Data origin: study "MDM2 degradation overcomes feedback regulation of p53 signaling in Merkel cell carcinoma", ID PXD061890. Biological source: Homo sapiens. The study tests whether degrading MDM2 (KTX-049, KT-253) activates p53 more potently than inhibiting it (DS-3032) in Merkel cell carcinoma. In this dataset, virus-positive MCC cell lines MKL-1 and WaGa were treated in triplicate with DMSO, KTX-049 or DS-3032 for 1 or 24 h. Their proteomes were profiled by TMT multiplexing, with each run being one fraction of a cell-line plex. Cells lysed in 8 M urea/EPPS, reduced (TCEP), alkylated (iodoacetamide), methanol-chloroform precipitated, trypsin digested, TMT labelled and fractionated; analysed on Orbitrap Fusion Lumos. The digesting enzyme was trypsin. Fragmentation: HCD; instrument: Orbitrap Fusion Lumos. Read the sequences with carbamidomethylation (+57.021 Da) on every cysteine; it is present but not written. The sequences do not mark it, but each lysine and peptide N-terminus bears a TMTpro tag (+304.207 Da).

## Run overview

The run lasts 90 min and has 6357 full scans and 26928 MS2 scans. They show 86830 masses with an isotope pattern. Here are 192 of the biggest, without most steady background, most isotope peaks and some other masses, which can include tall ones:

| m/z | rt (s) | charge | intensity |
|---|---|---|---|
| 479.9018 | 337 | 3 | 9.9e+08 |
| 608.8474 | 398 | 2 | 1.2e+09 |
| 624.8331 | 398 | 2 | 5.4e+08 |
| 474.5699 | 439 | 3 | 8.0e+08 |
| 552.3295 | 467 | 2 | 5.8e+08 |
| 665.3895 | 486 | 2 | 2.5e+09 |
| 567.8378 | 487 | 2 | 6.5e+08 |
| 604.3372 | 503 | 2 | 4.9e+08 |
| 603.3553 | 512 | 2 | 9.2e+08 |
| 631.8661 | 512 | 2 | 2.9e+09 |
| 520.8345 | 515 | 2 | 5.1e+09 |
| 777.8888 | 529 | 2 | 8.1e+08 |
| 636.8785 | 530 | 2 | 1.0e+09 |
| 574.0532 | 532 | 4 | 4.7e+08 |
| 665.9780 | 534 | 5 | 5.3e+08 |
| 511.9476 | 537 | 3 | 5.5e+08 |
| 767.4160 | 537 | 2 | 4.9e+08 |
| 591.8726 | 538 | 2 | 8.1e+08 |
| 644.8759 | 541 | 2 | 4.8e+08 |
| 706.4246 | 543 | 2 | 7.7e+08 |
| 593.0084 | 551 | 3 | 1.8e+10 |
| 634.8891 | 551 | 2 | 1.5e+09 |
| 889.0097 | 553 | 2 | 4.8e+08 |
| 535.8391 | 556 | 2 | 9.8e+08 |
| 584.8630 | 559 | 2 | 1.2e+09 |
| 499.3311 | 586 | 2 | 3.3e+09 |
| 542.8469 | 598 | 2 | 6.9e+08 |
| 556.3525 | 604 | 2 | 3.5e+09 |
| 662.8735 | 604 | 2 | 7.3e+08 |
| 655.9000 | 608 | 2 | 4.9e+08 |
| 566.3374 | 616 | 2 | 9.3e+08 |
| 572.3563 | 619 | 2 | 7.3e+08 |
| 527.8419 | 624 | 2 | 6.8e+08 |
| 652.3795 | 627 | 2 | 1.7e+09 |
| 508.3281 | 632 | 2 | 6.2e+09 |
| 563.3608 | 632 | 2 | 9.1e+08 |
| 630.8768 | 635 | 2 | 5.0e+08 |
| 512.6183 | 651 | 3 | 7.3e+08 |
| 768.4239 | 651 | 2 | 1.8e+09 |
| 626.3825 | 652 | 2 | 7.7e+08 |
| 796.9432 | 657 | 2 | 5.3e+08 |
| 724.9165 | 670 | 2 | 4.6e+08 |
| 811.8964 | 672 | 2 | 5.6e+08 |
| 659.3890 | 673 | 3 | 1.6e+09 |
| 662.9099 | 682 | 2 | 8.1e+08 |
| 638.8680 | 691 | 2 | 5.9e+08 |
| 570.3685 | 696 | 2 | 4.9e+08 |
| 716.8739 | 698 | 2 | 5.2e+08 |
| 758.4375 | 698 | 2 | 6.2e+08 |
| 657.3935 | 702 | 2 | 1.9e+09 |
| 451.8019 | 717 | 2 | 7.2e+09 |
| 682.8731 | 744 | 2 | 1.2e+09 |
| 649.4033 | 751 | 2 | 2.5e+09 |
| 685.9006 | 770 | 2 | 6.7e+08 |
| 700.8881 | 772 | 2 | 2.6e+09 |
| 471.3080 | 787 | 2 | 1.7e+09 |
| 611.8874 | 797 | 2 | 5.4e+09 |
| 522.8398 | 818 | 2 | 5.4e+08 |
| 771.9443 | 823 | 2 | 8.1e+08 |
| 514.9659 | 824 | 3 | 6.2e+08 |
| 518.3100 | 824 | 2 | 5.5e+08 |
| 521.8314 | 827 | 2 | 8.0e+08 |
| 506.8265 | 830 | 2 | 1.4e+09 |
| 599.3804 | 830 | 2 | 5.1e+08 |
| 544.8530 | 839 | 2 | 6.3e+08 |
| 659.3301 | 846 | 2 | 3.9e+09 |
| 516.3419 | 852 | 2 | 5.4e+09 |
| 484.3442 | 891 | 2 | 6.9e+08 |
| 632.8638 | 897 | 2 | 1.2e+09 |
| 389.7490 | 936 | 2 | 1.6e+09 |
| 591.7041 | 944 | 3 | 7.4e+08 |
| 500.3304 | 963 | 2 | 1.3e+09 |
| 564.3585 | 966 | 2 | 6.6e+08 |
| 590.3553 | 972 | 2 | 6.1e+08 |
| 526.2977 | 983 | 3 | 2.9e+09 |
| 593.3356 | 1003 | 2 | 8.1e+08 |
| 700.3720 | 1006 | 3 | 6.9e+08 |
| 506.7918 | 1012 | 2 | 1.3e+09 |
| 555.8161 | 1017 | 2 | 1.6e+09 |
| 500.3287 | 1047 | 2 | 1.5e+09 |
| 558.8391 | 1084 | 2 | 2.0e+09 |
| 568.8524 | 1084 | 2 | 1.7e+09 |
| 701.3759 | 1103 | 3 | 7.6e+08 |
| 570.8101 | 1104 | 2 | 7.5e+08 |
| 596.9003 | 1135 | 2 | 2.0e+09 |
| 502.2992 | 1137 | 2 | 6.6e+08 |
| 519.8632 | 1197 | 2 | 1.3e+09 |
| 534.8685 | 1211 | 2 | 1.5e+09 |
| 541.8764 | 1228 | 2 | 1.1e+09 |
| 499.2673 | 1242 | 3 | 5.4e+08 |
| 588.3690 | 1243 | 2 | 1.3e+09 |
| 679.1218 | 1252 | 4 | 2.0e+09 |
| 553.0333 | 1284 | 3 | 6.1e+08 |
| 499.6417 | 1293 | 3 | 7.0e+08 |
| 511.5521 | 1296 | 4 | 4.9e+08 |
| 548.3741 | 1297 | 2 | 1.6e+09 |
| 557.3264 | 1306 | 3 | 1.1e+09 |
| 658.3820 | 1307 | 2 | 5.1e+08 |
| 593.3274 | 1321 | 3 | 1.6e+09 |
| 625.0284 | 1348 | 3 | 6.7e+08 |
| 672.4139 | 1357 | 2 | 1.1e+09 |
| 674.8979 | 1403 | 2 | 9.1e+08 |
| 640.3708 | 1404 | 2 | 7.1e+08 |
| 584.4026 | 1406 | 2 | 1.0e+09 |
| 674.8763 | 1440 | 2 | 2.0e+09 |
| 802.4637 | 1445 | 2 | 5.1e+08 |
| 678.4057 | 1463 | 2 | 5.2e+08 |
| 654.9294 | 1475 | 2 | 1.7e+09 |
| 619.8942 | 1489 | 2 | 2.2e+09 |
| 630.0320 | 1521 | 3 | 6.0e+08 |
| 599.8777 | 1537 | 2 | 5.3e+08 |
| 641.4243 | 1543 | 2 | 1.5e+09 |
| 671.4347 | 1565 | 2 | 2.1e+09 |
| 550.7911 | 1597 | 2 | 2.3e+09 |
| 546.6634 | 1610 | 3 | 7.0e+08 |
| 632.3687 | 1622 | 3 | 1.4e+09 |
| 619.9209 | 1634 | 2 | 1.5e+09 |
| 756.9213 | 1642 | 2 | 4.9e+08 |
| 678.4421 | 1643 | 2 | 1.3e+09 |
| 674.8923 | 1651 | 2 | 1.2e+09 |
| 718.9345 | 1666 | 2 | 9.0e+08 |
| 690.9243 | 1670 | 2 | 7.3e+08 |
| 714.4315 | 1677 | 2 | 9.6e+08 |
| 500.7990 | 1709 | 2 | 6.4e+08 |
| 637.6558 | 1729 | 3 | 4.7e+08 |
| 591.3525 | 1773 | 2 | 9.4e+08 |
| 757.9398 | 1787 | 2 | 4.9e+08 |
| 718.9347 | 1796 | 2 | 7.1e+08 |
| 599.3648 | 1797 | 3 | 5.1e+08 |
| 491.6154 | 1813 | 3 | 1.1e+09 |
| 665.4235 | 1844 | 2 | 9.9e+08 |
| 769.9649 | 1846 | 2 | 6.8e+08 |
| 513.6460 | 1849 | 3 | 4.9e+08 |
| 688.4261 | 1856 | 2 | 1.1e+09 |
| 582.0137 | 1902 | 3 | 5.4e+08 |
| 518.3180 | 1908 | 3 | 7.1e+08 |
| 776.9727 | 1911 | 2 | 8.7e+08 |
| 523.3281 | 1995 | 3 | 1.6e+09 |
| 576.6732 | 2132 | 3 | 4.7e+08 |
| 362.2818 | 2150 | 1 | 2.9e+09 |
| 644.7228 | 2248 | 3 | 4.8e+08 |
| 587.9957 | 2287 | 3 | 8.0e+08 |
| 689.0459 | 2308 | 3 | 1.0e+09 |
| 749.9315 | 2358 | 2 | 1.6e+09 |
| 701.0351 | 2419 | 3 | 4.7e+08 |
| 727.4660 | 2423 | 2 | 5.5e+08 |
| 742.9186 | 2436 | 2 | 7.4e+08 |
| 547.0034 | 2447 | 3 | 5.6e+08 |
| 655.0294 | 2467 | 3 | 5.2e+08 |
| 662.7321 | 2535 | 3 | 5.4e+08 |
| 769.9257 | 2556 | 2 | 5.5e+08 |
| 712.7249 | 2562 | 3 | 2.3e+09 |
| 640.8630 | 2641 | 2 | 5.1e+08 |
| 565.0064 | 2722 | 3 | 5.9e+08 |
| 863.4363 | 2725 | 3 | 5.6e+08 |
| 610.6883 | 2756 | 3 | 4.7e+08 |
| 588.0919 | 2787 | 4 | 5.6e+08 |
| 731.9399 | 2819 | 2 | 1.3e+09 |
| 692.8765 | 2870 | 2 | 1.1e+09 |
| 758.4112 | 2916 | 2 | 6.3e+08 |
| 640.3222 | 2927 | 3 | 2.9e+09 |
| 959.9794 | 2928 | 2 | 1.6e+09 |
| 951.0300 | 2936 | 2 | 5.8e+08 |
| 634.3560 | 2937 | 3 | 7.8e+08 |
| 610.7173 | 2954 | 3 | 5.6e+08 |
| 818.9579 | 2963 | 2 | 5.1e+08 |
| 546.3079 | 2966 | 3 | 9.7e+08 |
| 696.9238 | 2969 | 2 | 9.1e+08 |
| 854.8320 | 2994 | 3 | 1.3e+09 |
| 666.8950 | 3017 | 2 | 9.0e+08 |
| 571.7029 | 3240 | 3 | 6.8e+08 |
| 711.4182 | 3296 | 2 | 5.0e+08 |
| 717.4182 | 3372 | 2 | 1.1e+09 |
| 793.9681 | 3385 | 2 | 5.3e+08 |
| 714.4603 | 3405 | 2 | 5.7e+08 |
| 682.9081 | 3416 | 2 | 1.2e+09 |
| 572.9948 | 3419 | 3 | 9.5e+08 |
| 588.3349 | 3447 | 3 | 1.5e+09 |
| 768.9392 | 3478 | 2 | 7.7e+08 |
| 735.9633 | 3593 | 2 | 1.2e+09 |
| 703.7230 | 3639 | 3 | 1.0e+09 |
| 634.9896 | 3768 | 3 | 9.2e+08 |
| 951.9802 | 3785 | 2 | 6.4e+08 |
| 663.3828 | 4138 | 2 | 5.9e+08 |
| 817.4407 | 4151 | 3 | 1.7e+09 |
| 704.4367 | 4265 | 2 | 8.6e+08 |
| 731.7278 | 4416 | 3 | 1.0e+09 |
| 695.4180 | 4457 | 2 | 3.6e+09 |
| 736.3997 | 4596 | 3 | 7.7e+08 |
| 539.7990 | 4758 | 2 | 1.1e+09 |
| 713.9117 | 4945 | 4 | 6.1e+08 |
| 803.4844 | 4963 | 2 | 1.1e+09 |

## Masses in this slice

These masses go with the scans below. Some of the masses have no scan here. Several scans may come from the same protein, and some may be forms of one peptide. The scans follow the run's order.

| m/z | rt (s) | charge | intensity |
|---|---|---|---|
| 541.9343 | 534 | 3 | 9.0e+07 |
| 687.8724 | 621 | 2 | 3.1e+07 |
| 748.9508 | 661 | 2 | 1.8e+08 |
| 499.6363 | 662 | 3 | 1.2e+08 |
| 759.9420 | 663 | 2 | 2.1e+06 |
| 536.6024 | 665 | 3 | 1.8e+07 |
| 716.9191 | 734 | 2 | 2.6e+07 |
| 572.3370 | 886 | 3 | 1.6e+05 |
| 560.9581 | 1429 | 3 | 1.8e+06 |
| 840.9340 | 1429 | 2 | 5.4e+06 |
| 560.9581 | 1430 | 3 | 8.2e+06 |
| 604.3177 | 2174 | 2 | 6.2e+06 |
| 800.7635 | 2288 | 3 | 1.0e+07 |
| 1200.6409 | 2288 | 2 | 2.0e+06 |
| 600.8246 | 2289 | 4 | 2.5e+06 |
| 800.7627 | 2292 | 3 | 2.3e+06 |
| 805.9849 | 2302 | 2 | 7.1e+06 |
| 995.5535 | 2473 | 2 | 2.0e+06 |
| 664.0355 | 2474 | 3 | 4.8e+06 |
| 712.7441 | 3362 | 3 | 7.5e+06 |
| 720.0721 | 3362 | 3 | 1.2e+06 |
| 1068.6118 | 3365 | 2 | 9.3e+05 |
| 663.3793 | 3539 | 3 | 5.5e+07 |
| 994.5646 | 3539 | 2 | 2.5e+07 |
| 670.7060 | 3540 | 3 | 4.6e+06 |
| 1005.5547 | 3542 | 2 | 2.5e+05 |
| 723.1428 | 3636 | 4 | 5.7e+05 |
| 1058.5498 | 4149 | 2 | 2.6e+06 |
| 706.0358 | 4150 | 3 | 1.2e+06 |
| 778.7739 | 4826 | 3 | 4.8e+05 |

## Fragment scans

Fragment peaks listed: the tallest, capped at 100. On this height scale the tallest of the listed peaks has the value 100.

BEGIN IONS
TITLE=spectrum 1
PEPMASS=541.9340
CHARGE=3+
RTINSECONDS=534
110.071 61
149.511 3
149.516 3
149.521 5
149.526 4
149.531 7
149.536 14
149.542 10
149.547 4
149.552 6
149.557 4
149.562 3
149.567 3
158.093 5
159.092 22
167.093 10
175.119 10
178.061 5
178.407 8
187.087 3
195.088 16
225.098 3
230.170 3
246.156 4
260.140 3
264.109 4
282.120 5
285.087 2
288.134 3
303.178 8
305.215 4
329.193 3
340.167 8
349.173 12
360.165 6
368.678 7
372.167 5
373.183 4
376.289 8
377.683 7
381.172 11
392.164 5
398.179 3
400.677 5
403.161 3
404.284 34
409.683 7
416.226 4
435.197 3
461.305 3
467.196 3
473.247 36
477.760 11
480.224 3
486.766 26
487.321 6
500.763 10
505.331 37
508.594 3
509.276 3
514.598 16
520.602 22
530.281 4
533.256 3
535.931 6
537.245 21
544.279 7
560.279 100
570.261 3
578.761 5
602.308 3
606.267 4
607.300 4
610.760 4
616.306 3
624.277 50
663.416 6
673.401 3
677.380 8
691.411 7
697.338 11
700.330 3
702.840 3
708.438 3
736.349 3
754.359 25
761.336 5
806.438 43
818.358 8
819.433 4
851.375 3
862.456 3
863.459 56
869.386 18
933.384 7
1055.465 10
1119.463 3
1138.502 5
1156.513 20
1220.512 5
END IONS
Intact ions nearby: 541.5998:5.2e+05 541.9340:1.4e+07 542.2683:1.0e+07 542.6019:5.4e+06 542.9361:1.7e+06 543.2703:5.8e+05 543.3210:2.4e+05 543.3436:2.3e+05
Rank 1: VTWDGHSGSM[Oxidation]AR (99%)
Labelled peaks:
mz,ion
560.279,y6-CH4SO+
110.071,immonium H
863.459,b5+
624.277,y6+
806.438,b4+
505.331,b2+
473.247,y5-CH4SO+
404.284,b1+
754.359,y8-CH4SO+
159.092,immonium W
520.602,prec-CH4SO+++
537.245,y5+
1156.513,y11-CH4SO+
869.386,y9-CH4SO+
195.088,int. GH
349.173,y7-CH4SO++
697.338,y7-CH4SO+
381.172,y7++
175.119,y1+
500.763,b6++
167.093,int. GH-CO
1055.465,y10-CH4SO+
818.358,y8+
376.289,a1+
377.683,y8-CH4SO++
409.683,y8++
691.411,b3+
544.279,b7++
933.384,y9+
535.931,prec-H2O+++
487.321,b2-H2O+
663.416,a3+
1220.512,y11+
372.167,y7-H2O++
400.677,y8-H2O++
158.093,y1-NH3+
282.120,int. GHS
761.336,y7+
578.761,y11-CH4SO++
246.156,y2+
305.215,tag ion
610.760,y11++
264.109,int. GHS-H2O
607.300,b9-H2O++
416.226,y4-CH4SO+
606.267,y6-H2O+
616.306,b9++
225.098,int. HS
467.196,y9++
435.197,y9-CH4SO++
260.140,int. TW-CO
403.161,int. TWD
288.134,int. TW
1119.463,y10+
673.401,b3-H2O+
480.224,y4+
329.193,y3-CH4SO+

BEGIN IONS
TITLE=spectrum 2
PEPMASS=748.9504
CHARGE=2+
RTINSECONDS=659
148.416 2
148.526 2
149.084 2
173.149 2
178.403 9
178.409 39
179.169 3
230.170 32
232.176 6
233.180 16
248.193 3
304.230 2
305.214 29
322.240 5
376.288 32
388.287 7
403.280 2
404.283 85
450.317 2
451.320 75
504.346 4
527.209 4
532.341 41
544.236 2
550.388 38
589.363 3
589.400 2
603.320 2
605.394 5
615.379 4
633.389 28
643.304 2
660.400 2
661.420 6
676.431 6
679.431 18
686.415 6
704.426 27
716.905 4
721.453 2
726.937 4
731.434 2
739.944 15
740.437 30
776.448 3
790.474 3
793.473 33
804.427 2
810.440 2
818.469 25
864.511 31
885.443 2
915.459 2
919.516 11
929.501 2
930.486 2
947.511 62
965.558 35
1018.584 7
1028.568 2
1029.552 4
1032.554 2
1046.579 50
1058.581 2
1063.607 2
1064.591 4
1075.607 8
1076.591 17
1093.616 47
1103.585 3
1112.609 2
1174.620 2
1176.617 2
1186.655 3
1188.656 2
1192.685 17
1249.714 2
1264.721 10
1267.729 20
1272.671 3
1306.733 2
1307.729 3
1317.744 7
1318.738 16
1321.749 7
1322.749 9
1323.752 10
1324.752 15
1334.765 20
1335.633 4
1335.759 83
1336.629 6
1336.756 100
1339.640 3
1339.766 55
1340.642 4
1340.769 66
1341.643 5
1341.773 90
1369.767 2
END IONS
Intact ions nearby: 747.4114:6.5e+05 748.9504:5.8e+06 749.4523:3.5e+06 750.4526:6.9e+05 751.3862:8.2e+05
Rank 1: VQTANEVK (99%)
Labelled peaks:
mz,ion
404.283,b1+
451.320,y1+
947.511,b6+
1046.579,b7+
1093.616,y7+
532.341,b2+
550.388,y2+
965.558,y6+
793.473,y4+
376.288,a1+
864.511,y5+
740.437,prec-NH3++
305.214,tag ion
633.389,b3+
704.426,b4+
818.469,b5+
679.431,y3+
1076.591,y7-NH3+
739.944,prec-H2O++
919.516,a6+
1075.607,y7-H2O+
1018.584,a7+
676.431,a4+
661.420,y3-H2O+
686.415,b4-H2O+
605.394,a3+
504.346,a2+
1029.552,b7-NH3+
615.379,b3-H2O+
790.474,a5+
776.448,y4-NH3+
930.486,b6-NH3+
1028.568,b7-H2O+
929.501,b6-H2O+

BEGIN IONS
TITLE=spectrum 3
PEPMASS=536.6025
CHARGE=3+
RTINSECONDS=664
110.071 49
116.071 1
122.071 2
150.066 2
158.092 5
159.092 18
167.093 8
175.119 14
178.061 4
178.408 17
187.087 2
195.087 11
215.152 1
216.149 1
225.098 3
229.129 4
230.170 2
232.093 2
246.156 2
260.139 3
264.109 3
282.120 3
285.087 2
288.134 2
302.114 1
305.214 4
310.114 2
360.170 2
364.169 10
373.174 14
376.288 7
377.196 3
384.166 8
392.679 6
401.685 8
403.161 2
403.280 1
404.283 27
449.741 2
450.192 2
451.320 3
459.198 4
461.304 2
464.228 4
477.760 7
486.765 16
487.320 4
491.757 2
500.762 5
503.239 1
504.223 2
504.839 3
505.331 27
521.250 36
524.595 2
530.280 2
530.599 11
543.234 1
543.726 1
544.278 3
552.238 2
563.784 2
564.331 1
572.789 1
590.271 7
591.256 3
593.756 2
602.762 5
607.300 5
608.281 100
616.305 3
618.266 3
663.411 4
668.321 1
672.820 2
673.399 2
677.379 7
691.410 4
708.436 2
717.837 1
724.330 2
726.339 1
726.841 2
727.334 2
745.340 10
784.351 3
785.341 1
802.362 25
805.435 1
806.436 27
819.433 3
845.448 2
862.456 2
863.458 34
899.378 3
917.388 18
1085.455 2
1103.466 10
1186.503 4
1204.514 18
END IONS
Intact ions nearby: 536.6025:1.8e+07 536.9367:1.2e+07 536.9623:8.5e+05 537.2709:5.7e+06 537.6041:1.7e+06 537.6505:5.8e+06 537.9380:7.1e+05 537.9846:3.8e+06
Against scan 1, this peptide measures about 15.99 Da lighter. Recurring here: that scan's b3+, b4+, b5+, b6++, b7++, b9++, y1+ and y2+. Shifted by that mass, divided by the ion's charge: that scan's y4+ to 464.228, y5+ to 521.250, y6+ to 608.281, y7+ to 745.340, y7++ to 373.174.
Rank 1: VTWDGHSGSMAR (99%)
Labelled peaks:
mz,ion
608.281,y6+
110.071,immonium H
521.250,y5+
863.458,b5+
806.436,b4+
404.283,b1+
505.331,b2+
802.362,y8+
917.388,y9+
1204.514,y11+
159.092,immonium W
175.119,y1+
373.174,y7++
195.087,int. GH
530.599,prec-H2O+++
364.169,y7-H2O++
745.340,y7+
1103.466,y10+
167.093,int. GH-CO
401.685,y8++
376.288,a1+
590.271,y6-H2O+
392.679,y8-H2O++
500.762,b6++
607.300,b9-H2O++
602.762,y11++
158.092,y1-NH3+
464.228,y4+
487.320,b2-H2O+
459.198,y9++
691.410,b3+
229.129,y2-NH3+
1186.503,y11-H2O+
663.411,a3+
305.214,tag ion
784.351,y8-H2O+
282.120,int. GHS
616.305,b9++
377.196,y3+
544.278,b7++
225.098,int. HS
264.109,int. GHS-H2O
899.378,y9-H2O+
591.256,y6-NH3+
260.139,int. TW-CO
450.192,y9-H2O++
246.156,y2+
232.093,int. SGS
360.170,y3-NH3+
288.134,int. TW
403.161,int. TWD
563.784,b8-H2O++
593.756,y11-H2O++
727.334,y7-H2O+
310.114,int. DGH
673.399,b3-H2O+
1085.455,y10-H2O+
504.223,y5-NH3+
491.757,b6-H2O++
845.448,b5-H2O+
552.238,y10++
672.820,b10-H2O++
543.726,y10-NH3++
785.341,y8-NH3+
572.789,b8++
543.234,y10-H2O++
302.114,int. WD
503.239,y5-H2O+

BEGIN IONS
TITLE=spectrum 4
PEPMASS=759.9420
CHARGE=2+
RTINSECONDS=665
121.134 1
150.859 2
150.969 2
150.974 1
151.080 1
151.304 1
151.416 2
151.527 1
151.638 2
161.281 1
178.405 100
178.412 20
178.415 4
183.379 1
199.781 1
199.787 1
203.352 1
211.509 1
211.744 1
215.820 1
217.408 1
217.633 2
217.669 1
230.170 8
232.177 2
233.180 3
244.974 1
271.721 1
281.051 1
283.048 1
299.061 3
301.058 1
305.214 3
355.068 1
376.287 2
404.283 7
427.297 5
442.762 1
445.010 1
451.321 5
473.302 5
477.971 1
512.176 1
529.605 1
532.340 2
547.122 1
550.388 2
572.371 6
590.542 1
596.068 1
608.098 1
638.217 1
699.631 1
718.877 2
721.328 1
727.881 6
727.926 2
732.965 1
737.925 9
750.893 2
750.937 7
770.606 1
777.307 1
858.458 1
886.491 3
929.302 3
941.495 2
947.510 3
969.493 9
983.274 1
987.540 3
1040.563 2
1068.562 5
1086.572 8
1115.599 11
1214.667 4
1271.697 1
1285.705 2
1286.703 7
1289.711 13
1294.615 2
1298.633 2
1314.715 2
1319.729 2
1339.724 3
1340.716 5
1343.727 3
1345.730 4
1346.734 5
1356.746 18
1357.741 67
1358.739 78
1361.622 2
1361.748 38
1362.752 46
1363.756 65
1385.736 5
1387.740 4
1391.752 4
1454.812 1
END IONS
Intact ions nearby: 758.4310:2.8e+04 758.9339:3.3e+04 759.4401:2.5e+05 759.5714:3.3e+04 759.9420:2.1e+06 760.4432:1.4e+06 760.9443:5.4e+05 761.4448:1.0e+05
Rank 1: VQTANEVK with a sodium ion in place of a proton (+21.982 Da) (unlocalised) (40%)
Labelled peaks:
mz,ion
1115.599,y7+
969.493,b6+
404.283,b1+
750.937,prec-H2O++
451.321,y1+
1068.562,b7+
305.214,tag ion
987.540,y6+
886.491,y5+
1040.563,a7+
941.495,a6+
532.340,b2+
376.287,a1+
550.388,y2+

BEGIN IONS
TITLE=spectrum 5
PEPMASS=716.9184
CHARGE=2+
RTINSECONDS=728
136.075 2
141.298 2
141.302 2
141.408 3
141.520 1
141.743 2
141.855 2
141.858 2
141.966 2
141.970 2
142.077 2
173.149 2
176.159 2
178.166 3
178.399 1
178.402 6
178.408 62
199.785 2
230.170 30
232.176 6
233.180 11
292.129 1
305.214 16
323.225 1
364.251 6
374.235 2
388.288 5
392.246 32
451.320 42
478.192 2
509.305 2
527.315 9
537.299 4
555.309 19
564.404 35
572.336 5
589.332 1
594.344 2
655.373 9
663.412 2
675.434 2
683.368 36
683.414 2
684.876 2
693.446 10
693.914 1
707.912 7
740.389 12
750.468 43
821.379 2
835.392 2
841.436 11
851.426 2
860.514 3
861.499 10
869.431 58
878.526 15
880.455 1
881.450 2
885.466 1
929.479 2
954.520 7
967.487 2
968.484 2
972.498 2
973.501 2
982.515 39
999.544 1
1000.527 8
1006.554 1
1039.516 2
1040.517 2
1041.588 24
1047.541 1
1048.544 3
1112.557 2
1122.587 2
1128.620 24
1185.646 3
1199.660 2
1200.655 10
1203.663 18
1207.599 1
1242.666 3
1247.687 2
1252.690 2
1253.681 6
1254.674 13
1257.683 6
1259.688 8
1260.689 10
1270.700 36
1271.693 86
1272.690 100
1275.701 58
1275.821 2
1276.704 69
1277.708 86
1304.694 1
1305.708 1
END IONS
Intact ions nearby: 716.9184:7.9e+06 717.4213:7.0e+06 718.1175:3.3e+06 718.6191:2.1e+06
Rank 1: SYQGELK (99%)
Labelled peaks:
mz,ion
869.431,b5+
750.468,y4+
451.320,y1+
982.515,b6+
683.368,b3+
564.404,y2+
392.246,b1+
1041.588,y6+
555.309,b2+
305.214,tag ion
878.526,y5+
740.389,b4+
841.436,a5+
693.446,y3+
861.499,y5-NH3+
527.315,a2+
655.373,a3+
954.520,a6+
707.912,prec-H2O++
364.251,a1+
537.299,b2-H2O+
860.514,y5-H2O+
675.434,y3-H2O+
136.075,immonium Y
478.192,int. YQGE
851.426,b5-H2O+

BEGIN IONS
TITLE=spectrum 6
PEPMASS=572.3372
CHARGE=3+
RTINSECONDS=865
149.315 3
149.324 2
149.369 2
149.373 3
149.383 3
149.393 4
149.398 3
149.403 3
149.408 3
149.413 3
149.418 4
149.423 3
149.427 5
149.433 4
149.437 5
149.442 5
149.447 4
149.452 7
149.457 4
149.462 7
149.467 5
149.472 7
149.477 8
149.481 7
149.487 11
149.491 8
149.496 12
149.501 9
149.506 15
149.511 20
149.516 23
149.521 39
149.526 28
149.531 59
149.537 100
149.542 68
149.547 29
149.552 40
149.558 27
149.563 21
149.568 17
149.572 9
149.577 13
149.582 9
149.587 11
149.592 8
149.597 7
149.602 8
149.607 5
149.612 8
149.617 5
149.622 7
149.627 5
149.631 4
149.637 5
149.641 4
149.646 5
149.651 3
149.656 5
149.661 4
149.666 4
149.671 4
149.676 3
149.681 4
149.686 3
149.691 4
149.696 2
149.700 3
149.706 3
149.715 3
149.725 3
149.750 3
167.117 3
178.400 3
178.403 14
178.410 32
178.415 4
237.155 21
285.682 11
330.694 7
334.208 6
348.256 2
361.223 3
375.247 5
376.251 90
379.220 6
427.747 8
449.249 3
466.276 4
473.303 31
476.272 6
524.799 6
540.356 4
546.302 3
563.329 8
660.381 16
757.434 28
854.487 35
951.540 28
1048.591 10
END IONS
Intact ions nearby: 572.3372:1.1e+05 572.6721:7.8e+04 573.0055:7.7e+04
Rank 1: APPPPPPPPPPPPR (99%)
Labelled peaks:
mz,ion
376.251,b1+
854.487,y8+
473.303,b2+
757.434,y7+
951.540,y9+
660.381,y6+
1048.591,y10+
563.329,y5+
427.747,y8++
330.694,y6++
379.220,y7++
476.272,y9++
524.799,y10++
466.276,y4+
449.249,y4-NH3+
546.302,y5-NH3+
348.256,a1+

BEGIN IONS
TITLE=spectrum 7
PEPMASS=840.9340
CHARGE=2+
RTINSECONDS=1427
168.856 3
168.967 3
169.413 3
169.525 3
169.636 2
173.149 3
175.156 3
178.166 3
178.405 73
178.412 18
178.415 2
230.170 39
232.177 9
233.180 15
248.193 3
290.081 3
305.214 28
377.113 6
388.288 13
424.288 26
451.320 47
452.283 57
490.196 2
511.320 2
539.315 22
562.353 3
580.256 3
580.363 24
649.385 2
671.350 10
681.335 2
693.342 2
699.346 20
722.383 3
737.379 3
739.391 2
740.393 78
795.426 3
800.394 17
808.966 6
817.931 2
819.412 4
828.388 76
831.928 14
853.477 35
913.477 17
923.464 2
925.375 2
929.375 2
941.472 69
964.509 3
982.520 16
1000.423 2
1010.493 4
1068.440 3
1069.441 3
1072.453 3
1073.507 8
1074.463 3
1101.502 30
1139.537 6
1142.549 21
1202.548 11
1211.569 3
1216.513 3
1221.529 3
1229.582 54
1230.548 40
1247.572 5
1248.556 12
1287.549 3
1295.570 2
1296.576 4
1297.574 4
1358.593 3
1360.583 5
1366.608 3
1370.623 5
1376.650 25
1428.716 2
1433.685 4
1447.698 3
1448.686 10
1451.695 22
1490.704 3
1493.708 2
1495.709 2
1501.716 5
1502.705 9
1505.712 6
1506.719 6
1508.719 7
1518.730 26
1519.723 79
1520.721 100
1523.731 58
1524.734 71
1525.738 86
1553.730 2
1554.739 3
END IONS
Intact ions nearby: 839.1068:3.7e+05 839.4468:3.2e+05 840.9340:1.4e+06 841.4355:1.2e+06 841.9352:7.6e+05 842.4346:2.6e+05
Rank 1: FSCEICEK (99%)
Labelled peaks:
mz,ion
740.393,y3+
828.388,b4+
941.472,b5+
452.283,b1+
1229.582,y7+
451.320,y1+
1230.548,b7+
853.477,y4+
1101.502,b6+
305.214,tag ion
424.288,a1+
580.363,y2+
539.315,b2+
1142.549,y6+
699.346,b3+
800.394,a4+
913.477,a5+
982.520,y5+
831.928,prec-H2O++
1202.548,a7+
671.350,a3+
1073.507,a6+
377.113,int. SCE
562.353,y2-H2O+
290.081,int. CE
1211.569,y7-H2O+
964.509,y5-H2O+
722.383,y3-H2O+
490.196,int. SCEI
511.320,a2+
681.335,b3-H2O+
923.464,b5-H2O+

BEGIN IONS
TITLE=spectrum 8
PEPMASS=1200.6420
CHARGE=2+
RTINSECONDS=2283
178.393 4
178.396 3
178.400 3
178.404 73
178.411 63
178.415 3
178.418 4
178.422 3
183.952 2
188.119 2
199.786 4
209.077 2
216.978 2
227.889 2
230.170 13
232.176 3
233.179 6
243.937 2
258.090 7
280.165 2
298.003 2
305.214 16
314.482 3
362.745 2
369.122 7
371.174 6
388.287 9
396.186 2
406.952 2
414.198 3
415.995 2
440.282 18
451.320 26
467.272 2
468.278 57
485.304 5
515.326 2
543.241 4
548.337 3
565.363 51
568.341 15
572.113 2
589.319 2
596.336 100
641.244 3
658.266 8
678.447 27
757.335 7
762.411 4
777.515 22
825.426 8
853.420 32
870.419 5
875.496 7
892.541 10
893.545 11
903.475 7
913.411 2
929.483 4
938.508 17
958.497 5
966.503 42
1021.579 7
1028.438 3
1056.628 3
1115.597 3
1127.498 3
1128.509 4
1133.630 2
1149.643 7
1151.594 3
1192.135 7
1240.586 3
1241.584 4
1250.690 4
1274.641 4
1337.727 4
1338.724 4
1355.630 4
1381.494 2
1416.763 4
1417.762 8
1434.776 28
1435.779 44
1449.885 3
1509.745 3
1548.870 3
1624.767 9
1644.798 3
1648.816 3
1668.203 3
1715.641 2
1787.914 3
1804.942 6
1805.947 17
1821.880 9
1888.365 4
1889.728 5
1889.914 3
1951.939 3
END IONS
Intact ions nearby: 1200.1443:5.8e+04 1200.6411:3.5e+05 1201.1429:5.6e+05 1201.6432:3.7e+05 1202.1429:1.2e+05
Rank 1: YQPCLPSTQEDVINK (99%)
Labelled peaks:
mz,ion
596.336,b2+
468.278,b1+
565.363,y2+
1435.779,y10+ M+1
966.503,b5+
853.420,b4+
1434.776,y10+
678.447,y3+
451.320,y1+
777.515,y4+
440.282,a1+
938.508,a5+
305.214,tag ion
568.341,a2+
893.545,y5+ M+1
892.541,y5+
825.426,a4+
658.266,int. PSTQED
258.090,int. PC
1021.579,y6+
1149.643,y7+
1192.135,prec-NH3++
371.174,int. PCL
1804.942,y13+
958.497,y14-NH3++
1338.724,y9+ M+1
543.241,int. PSTQE
1416.763,y10-H2O+
1250.690,y8+
1337.727,y9+
548.337,y2-NH3+
414.198,int. PSTQ
1787.914,y13-NH3+

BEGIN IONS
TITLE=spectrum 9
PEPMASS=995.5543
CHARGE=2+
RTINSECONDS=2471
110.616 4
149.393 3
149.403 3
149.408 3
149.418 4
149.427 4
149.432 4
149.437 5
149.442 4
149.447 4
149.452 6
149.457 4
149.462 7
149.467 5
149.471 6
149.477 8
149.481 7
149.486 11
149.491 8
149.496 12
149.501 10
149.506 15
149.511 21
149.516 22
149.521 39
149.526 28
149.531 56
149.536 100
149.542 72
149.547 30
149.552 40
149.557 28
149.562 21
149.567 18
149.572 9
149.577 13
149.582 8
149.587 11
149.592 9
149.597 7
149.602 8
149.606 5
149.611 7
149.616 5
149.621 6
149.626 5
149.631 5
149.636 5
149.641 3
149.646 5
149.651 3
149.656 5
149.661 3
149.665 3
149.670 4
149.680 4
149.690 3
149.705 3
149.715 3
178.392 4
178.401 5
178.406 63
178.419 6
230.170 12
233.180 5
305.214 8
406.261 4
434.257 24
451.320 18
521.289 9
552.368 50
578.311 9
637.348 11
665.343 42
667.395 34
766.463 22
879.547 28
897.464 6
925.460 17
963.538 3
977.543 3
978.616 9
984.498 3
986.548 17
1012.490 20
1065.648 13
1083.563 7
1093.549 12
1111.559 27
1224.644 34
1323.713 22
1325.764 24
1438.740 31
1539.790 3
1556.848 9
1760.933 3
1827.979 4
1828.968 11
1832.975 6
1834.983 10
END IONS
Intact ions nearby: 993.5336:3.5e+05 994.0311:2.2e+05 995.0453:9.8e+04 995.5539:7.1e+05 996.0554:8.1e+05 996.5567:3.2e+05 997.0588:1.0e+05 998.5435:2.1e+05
Rank 1: ESGSPYSVLVDTK (99%)
Labelled peaks:
mz,ion
552.368,y2+
665.343,b4+
667.395,y3+
1224.644,b9+
1438.740,b11+
879.547,y5+
1111.559,b8+
1325.764,y9+
434.257,b1+
766.463,y4+
1323.713,b10+
1012.490,b7+
451.320,y1+
925.460,b6+
986.548,prec-H2O++
1065.648,y7+
1093.549,b8-H2O+
637.348,a4+
578.311,b3+
521.289,b2+
978.616,y6+
1556.848,y12+
305.214,tag ion
1083.563,a8+
897.464,a6+
406.261,a1+
984.498,a7+
1539.790,b12+

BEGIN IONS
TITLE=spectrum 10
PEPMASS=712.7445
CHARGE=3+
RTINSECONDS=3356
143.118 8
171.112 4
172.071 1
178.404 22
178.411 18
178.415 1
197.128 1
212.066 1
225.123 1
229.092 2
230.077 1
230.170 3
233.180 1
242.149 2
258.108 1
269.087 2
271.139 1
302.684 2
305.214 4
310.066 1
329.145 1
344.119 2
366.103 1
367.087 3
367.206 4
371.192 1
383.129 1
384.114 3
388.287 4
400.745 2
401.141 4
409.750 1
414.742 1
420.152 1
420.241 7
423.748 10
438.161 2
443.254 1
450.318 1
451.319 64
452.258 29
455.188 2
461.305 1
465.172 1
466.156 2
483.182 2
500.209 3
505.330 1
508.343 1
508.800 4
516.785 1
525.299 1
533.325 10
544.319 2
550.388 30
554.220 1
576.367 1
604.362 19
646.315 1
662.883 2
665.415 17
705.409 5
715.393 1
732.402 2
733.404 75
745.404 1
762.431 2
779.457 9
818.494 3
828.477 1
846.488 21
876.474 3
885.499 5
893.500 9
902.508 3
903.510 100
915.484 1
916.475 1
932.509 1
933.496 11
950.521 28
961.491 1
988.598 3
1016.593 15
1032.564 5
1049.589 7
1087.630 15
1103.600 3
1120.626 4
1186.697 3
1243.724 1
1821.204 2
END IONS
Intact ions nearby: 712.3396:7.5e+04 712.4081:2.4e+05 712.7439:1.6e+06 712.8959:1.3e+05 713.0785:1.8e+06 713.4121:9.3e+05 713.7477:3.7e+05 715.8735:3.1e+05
Rank 1: DLAEIGIAVGNNDVK (99%)
Labelled peaks:
mz,ion
903.510,b6+
733.404,b4+
451.319,y1+
550.388,y2+
950.521,y6+
846.488,b5+
604.362,b3+
665.415,y3+
1016.593,b7+
1087.630,b8+
933.496,y6-NH3+
533.325,b2+
779.457,y4+
893.500,y5+
143.118,int. IG-CO
420.241,b1+
1049.589,y7+
705.409,a4+
1032.564,y7-NH3+
885.499,b6-H2O+
1120.626,y8+
171.112,int. IG
401.141,int. GNND
305.214,tag ion
1186.697,b9+
988.598,a7+
876.474,y5-NH3+
818.494,a5+
1103.600,y8-NH3+
344.119,int. NND
242.149,int. GIA
762.431,y4-NH3+
229.092,int. NN
576.367,a3+
932.509,y6-H2O+
172.071,int. GN
230.077,int. ND
715.393,b4-H2O+
371.192,int. AEIG
525.299,y7++
271.139,int. VGN
828.477,b5-H2O+
329.145,int. NDV
505.330,a2+
516.785,y7-NH3++
1243.724,b10+

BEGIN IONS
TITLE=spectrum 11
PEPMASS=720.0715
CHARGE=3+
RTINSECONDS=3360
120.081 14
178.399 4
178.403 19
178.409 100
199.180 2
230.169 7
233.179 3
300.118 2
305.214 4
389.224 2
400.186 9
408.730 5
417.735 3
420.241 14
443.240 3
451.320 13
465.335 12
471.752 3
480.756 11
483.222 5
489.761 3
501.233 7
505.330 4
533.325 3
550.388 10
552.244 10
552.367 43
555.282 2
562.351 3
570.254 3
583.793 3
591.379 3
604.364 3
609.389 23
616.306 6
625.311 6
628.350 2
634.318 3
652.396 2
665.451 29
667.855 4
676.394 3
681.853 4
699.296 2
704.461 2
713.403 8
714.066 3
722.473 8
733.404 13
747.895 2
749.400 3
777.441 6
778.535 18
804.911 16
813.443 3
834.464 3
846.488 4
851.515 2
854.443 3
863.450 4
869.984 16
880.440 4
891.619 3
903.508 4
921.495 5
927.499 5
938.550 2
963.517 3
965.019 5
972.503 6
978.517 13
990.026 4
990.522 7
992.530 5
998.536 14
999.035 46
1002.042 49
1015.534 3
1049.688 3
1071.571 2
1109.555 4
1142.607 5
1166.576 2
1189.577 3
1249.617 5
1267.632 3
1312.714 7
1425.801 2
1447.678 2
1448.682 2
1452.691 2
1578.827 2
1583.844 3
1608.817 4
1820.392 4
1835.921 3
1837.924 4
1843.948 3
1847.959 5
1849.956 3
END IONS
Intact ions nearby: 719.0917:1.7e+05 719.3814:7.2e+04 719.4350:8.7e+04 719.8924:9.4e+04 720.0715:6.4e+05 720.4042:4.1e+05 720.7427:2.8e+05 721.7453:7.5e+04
Relative to scan 10, the neutral mass is about 21.98 Da heavier. The peaks in common include scan 10's b1+, b2+, b3+, b4+, b5+, b6+, y1+ and y2+. Shifted by that mass: scan 10's y6+ to 972.503, y7+ to 1071.571, y8+ to 1142.607.
Rank 1: DLAEIGIAVGNNDVK + a sodium ion in place of a proton (+21.982 Da) (site open) (90%)
Labelled peaks:
mz,ion
869.984,y14++
420.241,b1+
733.404,b4+
451.320,y1+
550.388,y2+
713.403,y11++
1312.714,y10+
972.503,y6+
1142.607,y8+
903.508,b6+
505.330,a2+
846.488,b5+
305.214,tag ion
1608.817,b13+
604.364,b3+
714.066,prec-H2O+++
813.443,y13++
533.325,b2+
1425.801,y11+
1071.571,y7+
628.350,y9++

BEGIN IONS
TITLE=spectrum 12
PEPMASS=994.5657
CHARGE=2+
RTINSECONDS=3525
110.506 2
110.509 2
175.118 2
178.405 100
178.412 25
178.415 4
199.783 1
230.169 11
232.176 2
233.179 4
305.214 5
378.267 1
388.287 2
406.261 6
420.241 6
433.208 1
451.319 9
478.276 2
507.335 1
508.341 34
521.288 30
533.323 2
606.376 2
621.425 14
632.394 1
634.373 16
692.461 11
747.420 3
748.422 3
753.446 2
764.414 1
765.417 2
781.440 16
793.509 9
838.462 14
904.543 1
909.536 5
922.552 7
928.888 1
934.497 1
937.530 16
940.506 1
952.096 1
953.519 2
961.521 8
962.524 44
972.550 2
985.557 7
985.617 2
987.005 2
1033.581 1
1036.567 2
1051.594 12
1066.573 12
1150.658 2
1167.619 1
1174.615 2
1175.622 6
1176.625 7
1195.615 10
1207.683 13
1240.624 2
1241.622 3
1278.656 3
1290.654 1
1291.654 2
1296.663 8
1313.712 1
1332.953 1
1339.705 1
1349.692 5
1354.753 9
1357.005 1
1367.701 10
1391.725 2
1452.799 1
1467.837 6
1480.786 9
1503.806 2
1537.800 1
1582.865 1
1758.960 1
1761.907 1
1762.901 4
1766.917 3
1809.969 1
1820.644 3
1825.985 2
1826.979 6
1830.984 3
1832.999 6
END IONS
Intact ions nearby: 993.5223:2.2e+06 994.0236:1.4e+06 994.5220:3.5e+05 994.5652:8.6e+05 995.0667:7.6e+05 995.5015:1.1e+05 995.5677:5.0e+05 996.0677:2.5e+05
Rank 1: TDIFGVEETAIGK (99%)
Labelled peaks:
mz,ion
508.341,y2+
521.288,b2+
781.440,b4+
634.373,b3+
937.530,b6+
838.462,b5+
621.425,y3+
1207.683,y9+
1066.573,b7+
1051.594,y7+
692.461,y4+
1367.701,b10+
1195.615,b8+
1480.786,b11+
793.509,y5+
1354.753,y10+
451.319,y1+
1296.663,b9+
985.557,prec-H2O++
922.552,y6+
1467.837,y11+
406.261,b1+
909.536,a6+
305.214,tag ion
1349.692,b10-H2O+
1278.656,b9-H2O+
753.446,a4+
1150.658,y8+
606.376,a3+
1537.800,b12+
904.543,y6-H2O+
1582.865,y12+
1033.581,y7-H2O+
433.208,int. DIFG
1167.619,a8+
1339.705,a10+
378.267,a1+

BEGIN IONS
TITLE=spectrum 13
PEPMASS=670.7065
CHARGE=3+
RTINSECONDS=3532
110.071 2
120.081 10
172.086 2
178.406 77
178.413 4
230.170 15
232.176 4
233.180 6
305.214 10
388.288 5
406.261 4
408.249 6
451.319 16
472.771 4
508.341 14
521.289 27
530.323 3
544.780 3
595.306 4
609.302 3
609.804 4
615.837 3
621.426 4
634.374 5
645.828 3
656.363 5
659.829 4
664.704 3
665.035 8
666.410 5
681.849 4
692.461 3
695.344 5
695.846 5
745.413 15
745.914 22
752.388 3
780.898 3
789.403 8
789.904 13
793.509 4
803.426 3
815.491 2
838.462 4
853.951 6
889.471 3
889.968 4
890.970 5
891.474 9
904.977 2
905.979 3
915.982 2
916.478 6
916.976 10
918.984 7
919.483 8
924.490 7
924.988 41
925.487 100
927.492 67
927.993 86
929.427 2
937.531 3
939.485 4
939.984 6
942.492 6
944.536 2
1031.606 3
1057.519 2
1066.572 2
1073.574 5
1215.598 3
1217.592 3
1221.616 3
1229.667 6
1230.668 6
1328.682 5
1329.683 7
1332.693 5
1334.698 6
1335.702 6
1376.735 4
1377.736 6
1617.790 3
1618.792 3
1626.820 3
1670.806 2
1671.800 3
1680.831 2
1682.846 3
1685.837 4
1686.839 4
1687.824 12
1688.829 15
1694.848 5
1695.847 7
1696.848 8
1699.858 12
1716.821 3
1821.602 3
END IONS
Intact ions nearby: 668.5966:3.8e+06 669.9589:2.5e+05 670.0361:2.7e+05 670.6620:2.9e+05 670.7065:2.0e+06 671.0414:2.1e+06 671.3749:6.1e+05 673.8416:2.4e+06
Against scan 12, the neutral mass is about 21.98 Da heavier. Shared peaks include scan 12's b5+, b6+, b7+, y1+, y2+, y3+, y4+ and y5+. Shifted by that mass: that scan's b8+ to 1217.592, y6+ to 944.536, y7+ to 1073.574, y9+ to 1229.667, y10+ to 1376.735.
Rank 1: TDIFGVEETAIGK with a sodium ion in place of a proton (+21.982 Da) (unlocalised) (90%)
Labelled peaks:
mz,ion
521.289,b2+
745.914,y11++ M+1
451.319,y1+
745.413,y11++
508.341,y2+
120.081,immonium F
305.214,tag ion
665.035,prec-NH3+++
1230.668,y9+ M+1
1229.667,y9+
1377.736,y10+ M+1
634.374,b3+
1073.574,y7+
406.261,b1+
793.509,y5+
1376.735,y10+
472.771,y6++
621.426,y3+
838.462,b5+
937.531,b6+
1217.592,b8+
692.461,y4+
664.704,prec-H2O+++
1066.572,b7+
944.536,y6+

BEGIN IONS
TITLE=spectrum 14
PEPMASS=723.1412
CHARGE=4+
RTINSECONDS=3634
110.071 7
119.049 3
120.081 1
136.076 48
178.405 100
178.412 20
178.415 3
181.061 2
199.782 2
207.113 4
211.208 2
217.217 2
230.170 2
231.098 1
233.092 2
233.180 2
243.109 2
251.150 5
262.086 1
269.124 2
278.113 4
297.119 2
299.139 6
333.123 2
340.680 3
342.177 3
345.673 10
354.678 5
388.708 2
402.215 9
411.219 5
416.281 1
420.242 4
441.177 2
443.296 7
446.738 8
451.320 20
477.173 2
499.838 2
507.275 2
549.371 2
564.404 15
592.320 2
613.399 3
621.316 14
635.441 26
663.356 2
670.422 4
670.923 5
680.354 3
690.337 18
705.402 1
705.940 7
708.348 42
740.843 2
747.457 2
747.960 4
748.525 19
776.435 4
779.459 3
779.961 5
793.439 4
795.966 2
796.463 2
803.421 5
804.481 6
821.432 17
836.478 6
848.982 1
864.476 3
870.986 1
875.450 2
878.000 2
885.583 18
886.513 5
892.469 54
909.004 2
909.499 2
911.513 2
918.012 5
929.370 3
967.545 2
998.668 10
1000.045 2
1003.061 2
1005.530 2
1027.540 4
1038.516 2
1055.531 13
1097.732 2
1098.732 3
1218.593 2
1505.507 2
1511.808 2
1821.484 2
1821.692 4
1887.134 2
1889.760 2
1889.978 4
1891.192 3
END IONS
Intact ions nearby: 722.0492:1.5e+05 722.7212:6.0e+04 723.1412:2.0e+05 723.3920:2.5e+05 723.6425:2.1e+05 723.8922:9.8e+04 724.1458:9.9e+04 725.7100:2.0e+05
Rank 1: DSNSLAYYNM[Oxidation]ANGAVIHLALK (99%)
Labelled peaks:
mz,ion
892.469,b6+
136.076,immonium Y
708.348,b4+
635.441,y3+
451.320,y1+
748.525,y4+
885.583,y5+
690.337,b4-H2O+
821.432,b5+
564.404,y2+
621.316,b3+
1055.531,b7+
998.668,y6+
705.940,y11++
110.071,immonium H
443.296,y5++
804.481,y13-CH4SO++
836.478,y13++
918.012,y14++
670.923,y10++ M+1
251.150,int. IH
779.961,y12++ M+1
803.421,b5-H2O+
793.439,a5+
420.242,b1+
670.422,y10++
1027.540,a7+
747.960,y12-CH4SO++ M+1
278.113,int. YN
864.476,a6+
613.399,y9++
342.177,int. NGAV
680.354,a4+
779.459,y12++
1218.593,b8+
507.275,b2+
243.109,int. ANG
909.499,y14-NH3++
747.457,y12-CH4SO++
549.371,y7++
875.450,b6-NH3+
499.838,y6++
333.123,int. NM[Oxidation]A
441.177,int. YYN
1097.732,y7+
262.086,int. NM[Oxidation]

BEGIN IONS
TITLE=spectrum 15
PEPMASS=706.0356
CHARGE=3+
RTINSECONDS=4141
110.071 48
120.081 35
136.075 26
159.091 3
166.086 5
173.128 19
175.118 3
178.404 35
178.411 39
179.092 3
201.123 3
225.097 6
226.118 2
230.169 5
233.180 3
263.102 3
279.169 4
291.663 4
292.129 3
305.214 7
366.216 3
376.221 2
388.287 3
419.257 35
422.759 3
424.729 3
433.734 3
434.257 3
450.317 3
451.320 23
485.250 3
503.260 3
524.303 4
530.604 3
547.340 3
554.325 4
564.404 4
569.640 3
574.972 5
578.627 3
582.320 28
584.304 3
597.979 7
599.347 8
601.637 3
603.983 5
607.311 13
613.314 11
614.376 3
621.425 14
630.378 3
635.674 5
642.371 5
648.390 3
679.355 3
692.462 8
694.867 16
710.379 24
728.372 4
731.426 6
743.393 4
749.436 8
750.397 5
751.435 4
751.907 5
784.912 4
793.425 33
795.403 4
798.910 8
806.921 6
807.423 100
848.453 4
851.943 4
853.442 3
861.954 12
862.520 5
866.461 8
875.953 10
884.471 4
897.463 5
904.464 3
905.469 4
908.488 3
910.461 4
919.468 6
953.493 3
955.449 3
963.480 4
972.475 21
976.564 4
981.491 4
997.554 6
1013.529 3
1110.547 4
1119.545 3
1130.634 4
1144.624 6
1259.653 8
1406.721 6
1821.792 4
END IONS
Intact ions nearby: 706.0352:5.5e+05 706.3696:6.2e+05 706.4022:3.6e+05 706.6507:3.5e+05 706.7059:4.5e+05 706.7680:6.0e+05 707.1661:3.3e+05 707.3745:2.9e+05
Rank 1: NYQFDFLRPQHSLF (99%)
Labelled peaks:
mz,ion
807.423,b10++
110.071,immonium H
419.257,b1+
120.081,immonium F
582.320,b2+
136.075,immonium Y
710.379,b3+
972.475,b5+
173.128,int. SL-CO
694.867,b8++
613.314,y5-H2O+
875.953,b11++
798.910,b10-NH3++
1259.653,y10+
866.461,y7-H2O+
305.214,tag ion
1406.721,y11+
225.097,int. HS
1144.624,y9+
919.468,b12++
997.554,y8+
166.086,y1+
279.169,y2+
554.325,a2+
884.471,y7+
728.372,y6+
910.461,b12-H2O++
743.393,b9++
433.734,y7-H2O++
1119.545,b6+
263.102,int. FD
201.123,int. SL
503.260,y4+
955.449,b5-NH3+
292.129,int. YQ
485.250,y4-H2O+
226.118,int. PQ

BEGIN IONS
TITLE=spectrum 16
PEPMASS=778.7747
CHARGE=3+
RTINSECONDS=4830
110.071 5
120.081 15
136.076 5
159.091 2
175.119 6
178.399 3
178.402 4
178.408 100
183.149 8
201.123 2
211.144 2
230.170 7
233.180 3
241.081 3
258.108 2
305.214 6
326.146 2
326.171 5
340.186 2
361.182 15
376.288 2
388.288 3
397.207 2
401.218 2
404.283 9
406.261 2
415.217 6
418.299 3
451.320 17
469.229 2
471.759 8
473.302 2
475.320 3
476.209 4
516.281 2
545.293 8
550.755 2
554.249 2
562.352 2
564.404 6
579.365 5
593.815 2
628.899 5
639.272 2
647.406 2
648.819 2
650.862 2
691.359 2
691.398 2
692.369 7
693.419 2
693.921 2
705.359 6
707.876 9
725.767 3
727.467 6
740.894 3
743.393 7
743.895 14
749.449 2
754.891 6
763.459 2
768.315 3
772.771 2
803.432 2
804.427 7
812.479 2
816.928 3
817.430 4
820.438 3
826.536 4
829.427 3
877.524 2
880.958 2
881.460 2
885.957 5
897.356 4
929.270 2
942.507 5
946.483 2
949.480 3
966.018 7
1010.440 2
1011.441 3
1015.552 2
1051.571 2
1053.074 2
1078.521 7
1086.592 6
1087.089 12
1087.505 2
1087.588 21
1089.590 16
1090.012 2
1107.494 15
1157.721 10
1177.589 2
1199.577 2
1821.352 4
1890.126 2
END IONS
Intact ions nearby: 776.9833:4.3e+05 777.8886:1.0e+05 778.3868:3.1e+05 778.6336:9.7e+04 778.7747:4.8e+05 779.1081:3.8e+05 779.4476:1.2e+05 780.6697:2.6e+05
Rank 1: no confident match

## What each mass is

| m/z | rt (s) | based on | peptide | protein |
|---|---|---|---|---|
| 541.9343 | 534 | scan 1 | VTWDGHSGSM[Oxidation]AR | SF3A1 |
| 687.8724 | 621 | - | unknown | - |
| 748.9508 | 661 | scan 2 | VQTANEVK | KIF5B |
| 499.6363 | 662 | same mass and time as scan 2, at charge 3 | VQTANEVK | KIF5B |
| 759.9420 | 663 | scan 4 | VQTANEVK, carrying a sodium ion in place of a proton (+21.982 Da) at an undetermined site (only a guess) | KIF5B, if the peptide is right |
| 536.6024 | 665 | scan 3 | VTWDGHSGSMAR | SF3A1 |
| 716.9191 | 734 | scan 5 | SYQGELK | GFM1 |
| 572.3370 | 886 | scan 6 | APPPPPPPPPPPPR | SYNPO |
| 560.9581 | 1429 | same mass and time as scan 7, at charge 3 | FSCEICEK | ZNF652 (or a close relative) |
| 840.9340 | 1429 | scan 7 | FSCEICEK | ZNF652 (or a close relative) |
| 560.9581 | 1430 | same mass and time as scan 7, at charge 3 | FSCEICEK | ZNF652 (or a close relative) |
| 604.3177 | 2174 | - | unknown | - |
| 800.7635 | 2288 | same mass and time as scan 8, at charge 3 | YQPCLPSTQEDVINK | GFM1 |
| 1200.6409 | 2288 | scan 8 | YQPCLPSTQEDVINK | GFM1 |
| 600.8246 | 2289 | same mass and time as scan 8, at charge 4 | YQPCLPSTQEDVINK | GFM1 |
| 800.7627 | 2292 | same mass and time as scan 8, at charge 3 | YQPCLPSTQEDVINK | GFM1 |
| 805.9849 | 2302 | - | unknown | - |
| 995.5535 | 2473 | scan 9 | ESGSPYSVLVDTK | ZNF652 |
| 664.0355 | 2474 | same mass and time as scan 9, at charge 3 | ESGSPYSVLVDTK | ZNF652 |
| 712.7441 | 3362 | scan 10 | DLAEIGIAVGNNDVK | KIF5B |
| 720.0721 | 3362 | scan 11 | DLAEIGIAVGNNDVK, carrying a sodium ion in place of a proton (+21.982 Da) at an undetermined site | KIF5B |
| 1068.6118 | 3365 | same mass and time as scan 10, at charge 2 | DLAEIGIAVGNNDVK | KIF5B |
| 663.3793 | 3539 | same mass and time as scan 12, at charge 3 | TDIFGVEETAIGK | SF3A1 |
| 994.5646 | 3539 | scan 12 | TDIFGVEETAIGK | SF3A1 |
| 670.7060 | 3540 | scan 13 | TDIFGVEETAIGK with a sodium ion in place of a proton (+21.982 Da); the site is not settled | SF3A1 |
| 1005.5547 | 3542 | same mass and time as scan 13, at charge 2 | TDIFGVEETAIGK plus a sodium ion in place of a proton (+21.982 Da), site not determined | SF3A1 |
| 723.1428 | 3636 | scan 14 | DSNSLAYYNM[Oxidation]ANGAVIHLALK | SF3A1 |
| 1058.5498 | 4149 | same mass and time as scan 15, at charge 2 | NYQFDFLRPQHSLF | SF3A1 |
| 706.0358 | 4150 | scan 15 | NYQFDFLRPQHSLF | SF3A1 |
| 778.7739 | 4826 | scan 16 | unknown | - |

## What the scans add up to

- Scans 1, 3, 12, 13, 14 and 15: 4 peptides of Splicing factor 3A subunit 1 (SF3A1, Q15459). These scans cover residues 192-205, 474-486, 500-511 and 766-786 of its 793 residues.
- Scans 2, 10 and 11: 2 peptides of Kinesin-1 heavy chain (KIF5B, P33176). These scans cover residues 561-575 and 691-698 of its 963 residues. Scan 4 may belong here too.
- Scans 5 and 8: 2 peptides of Elongation factor G, mitochondrial (GFM1, Q96RP9). These scans cover residues 373-379 and 720-734 of its 751 residues.
- Scans 7 and 9: 2 peptides of Zinc finger protein 652 (ZNF652, Q9Y2D9). These scans cover residues 54-66 and 329-336 of its 606 residues. 1 of the peptides could also come from a close relative.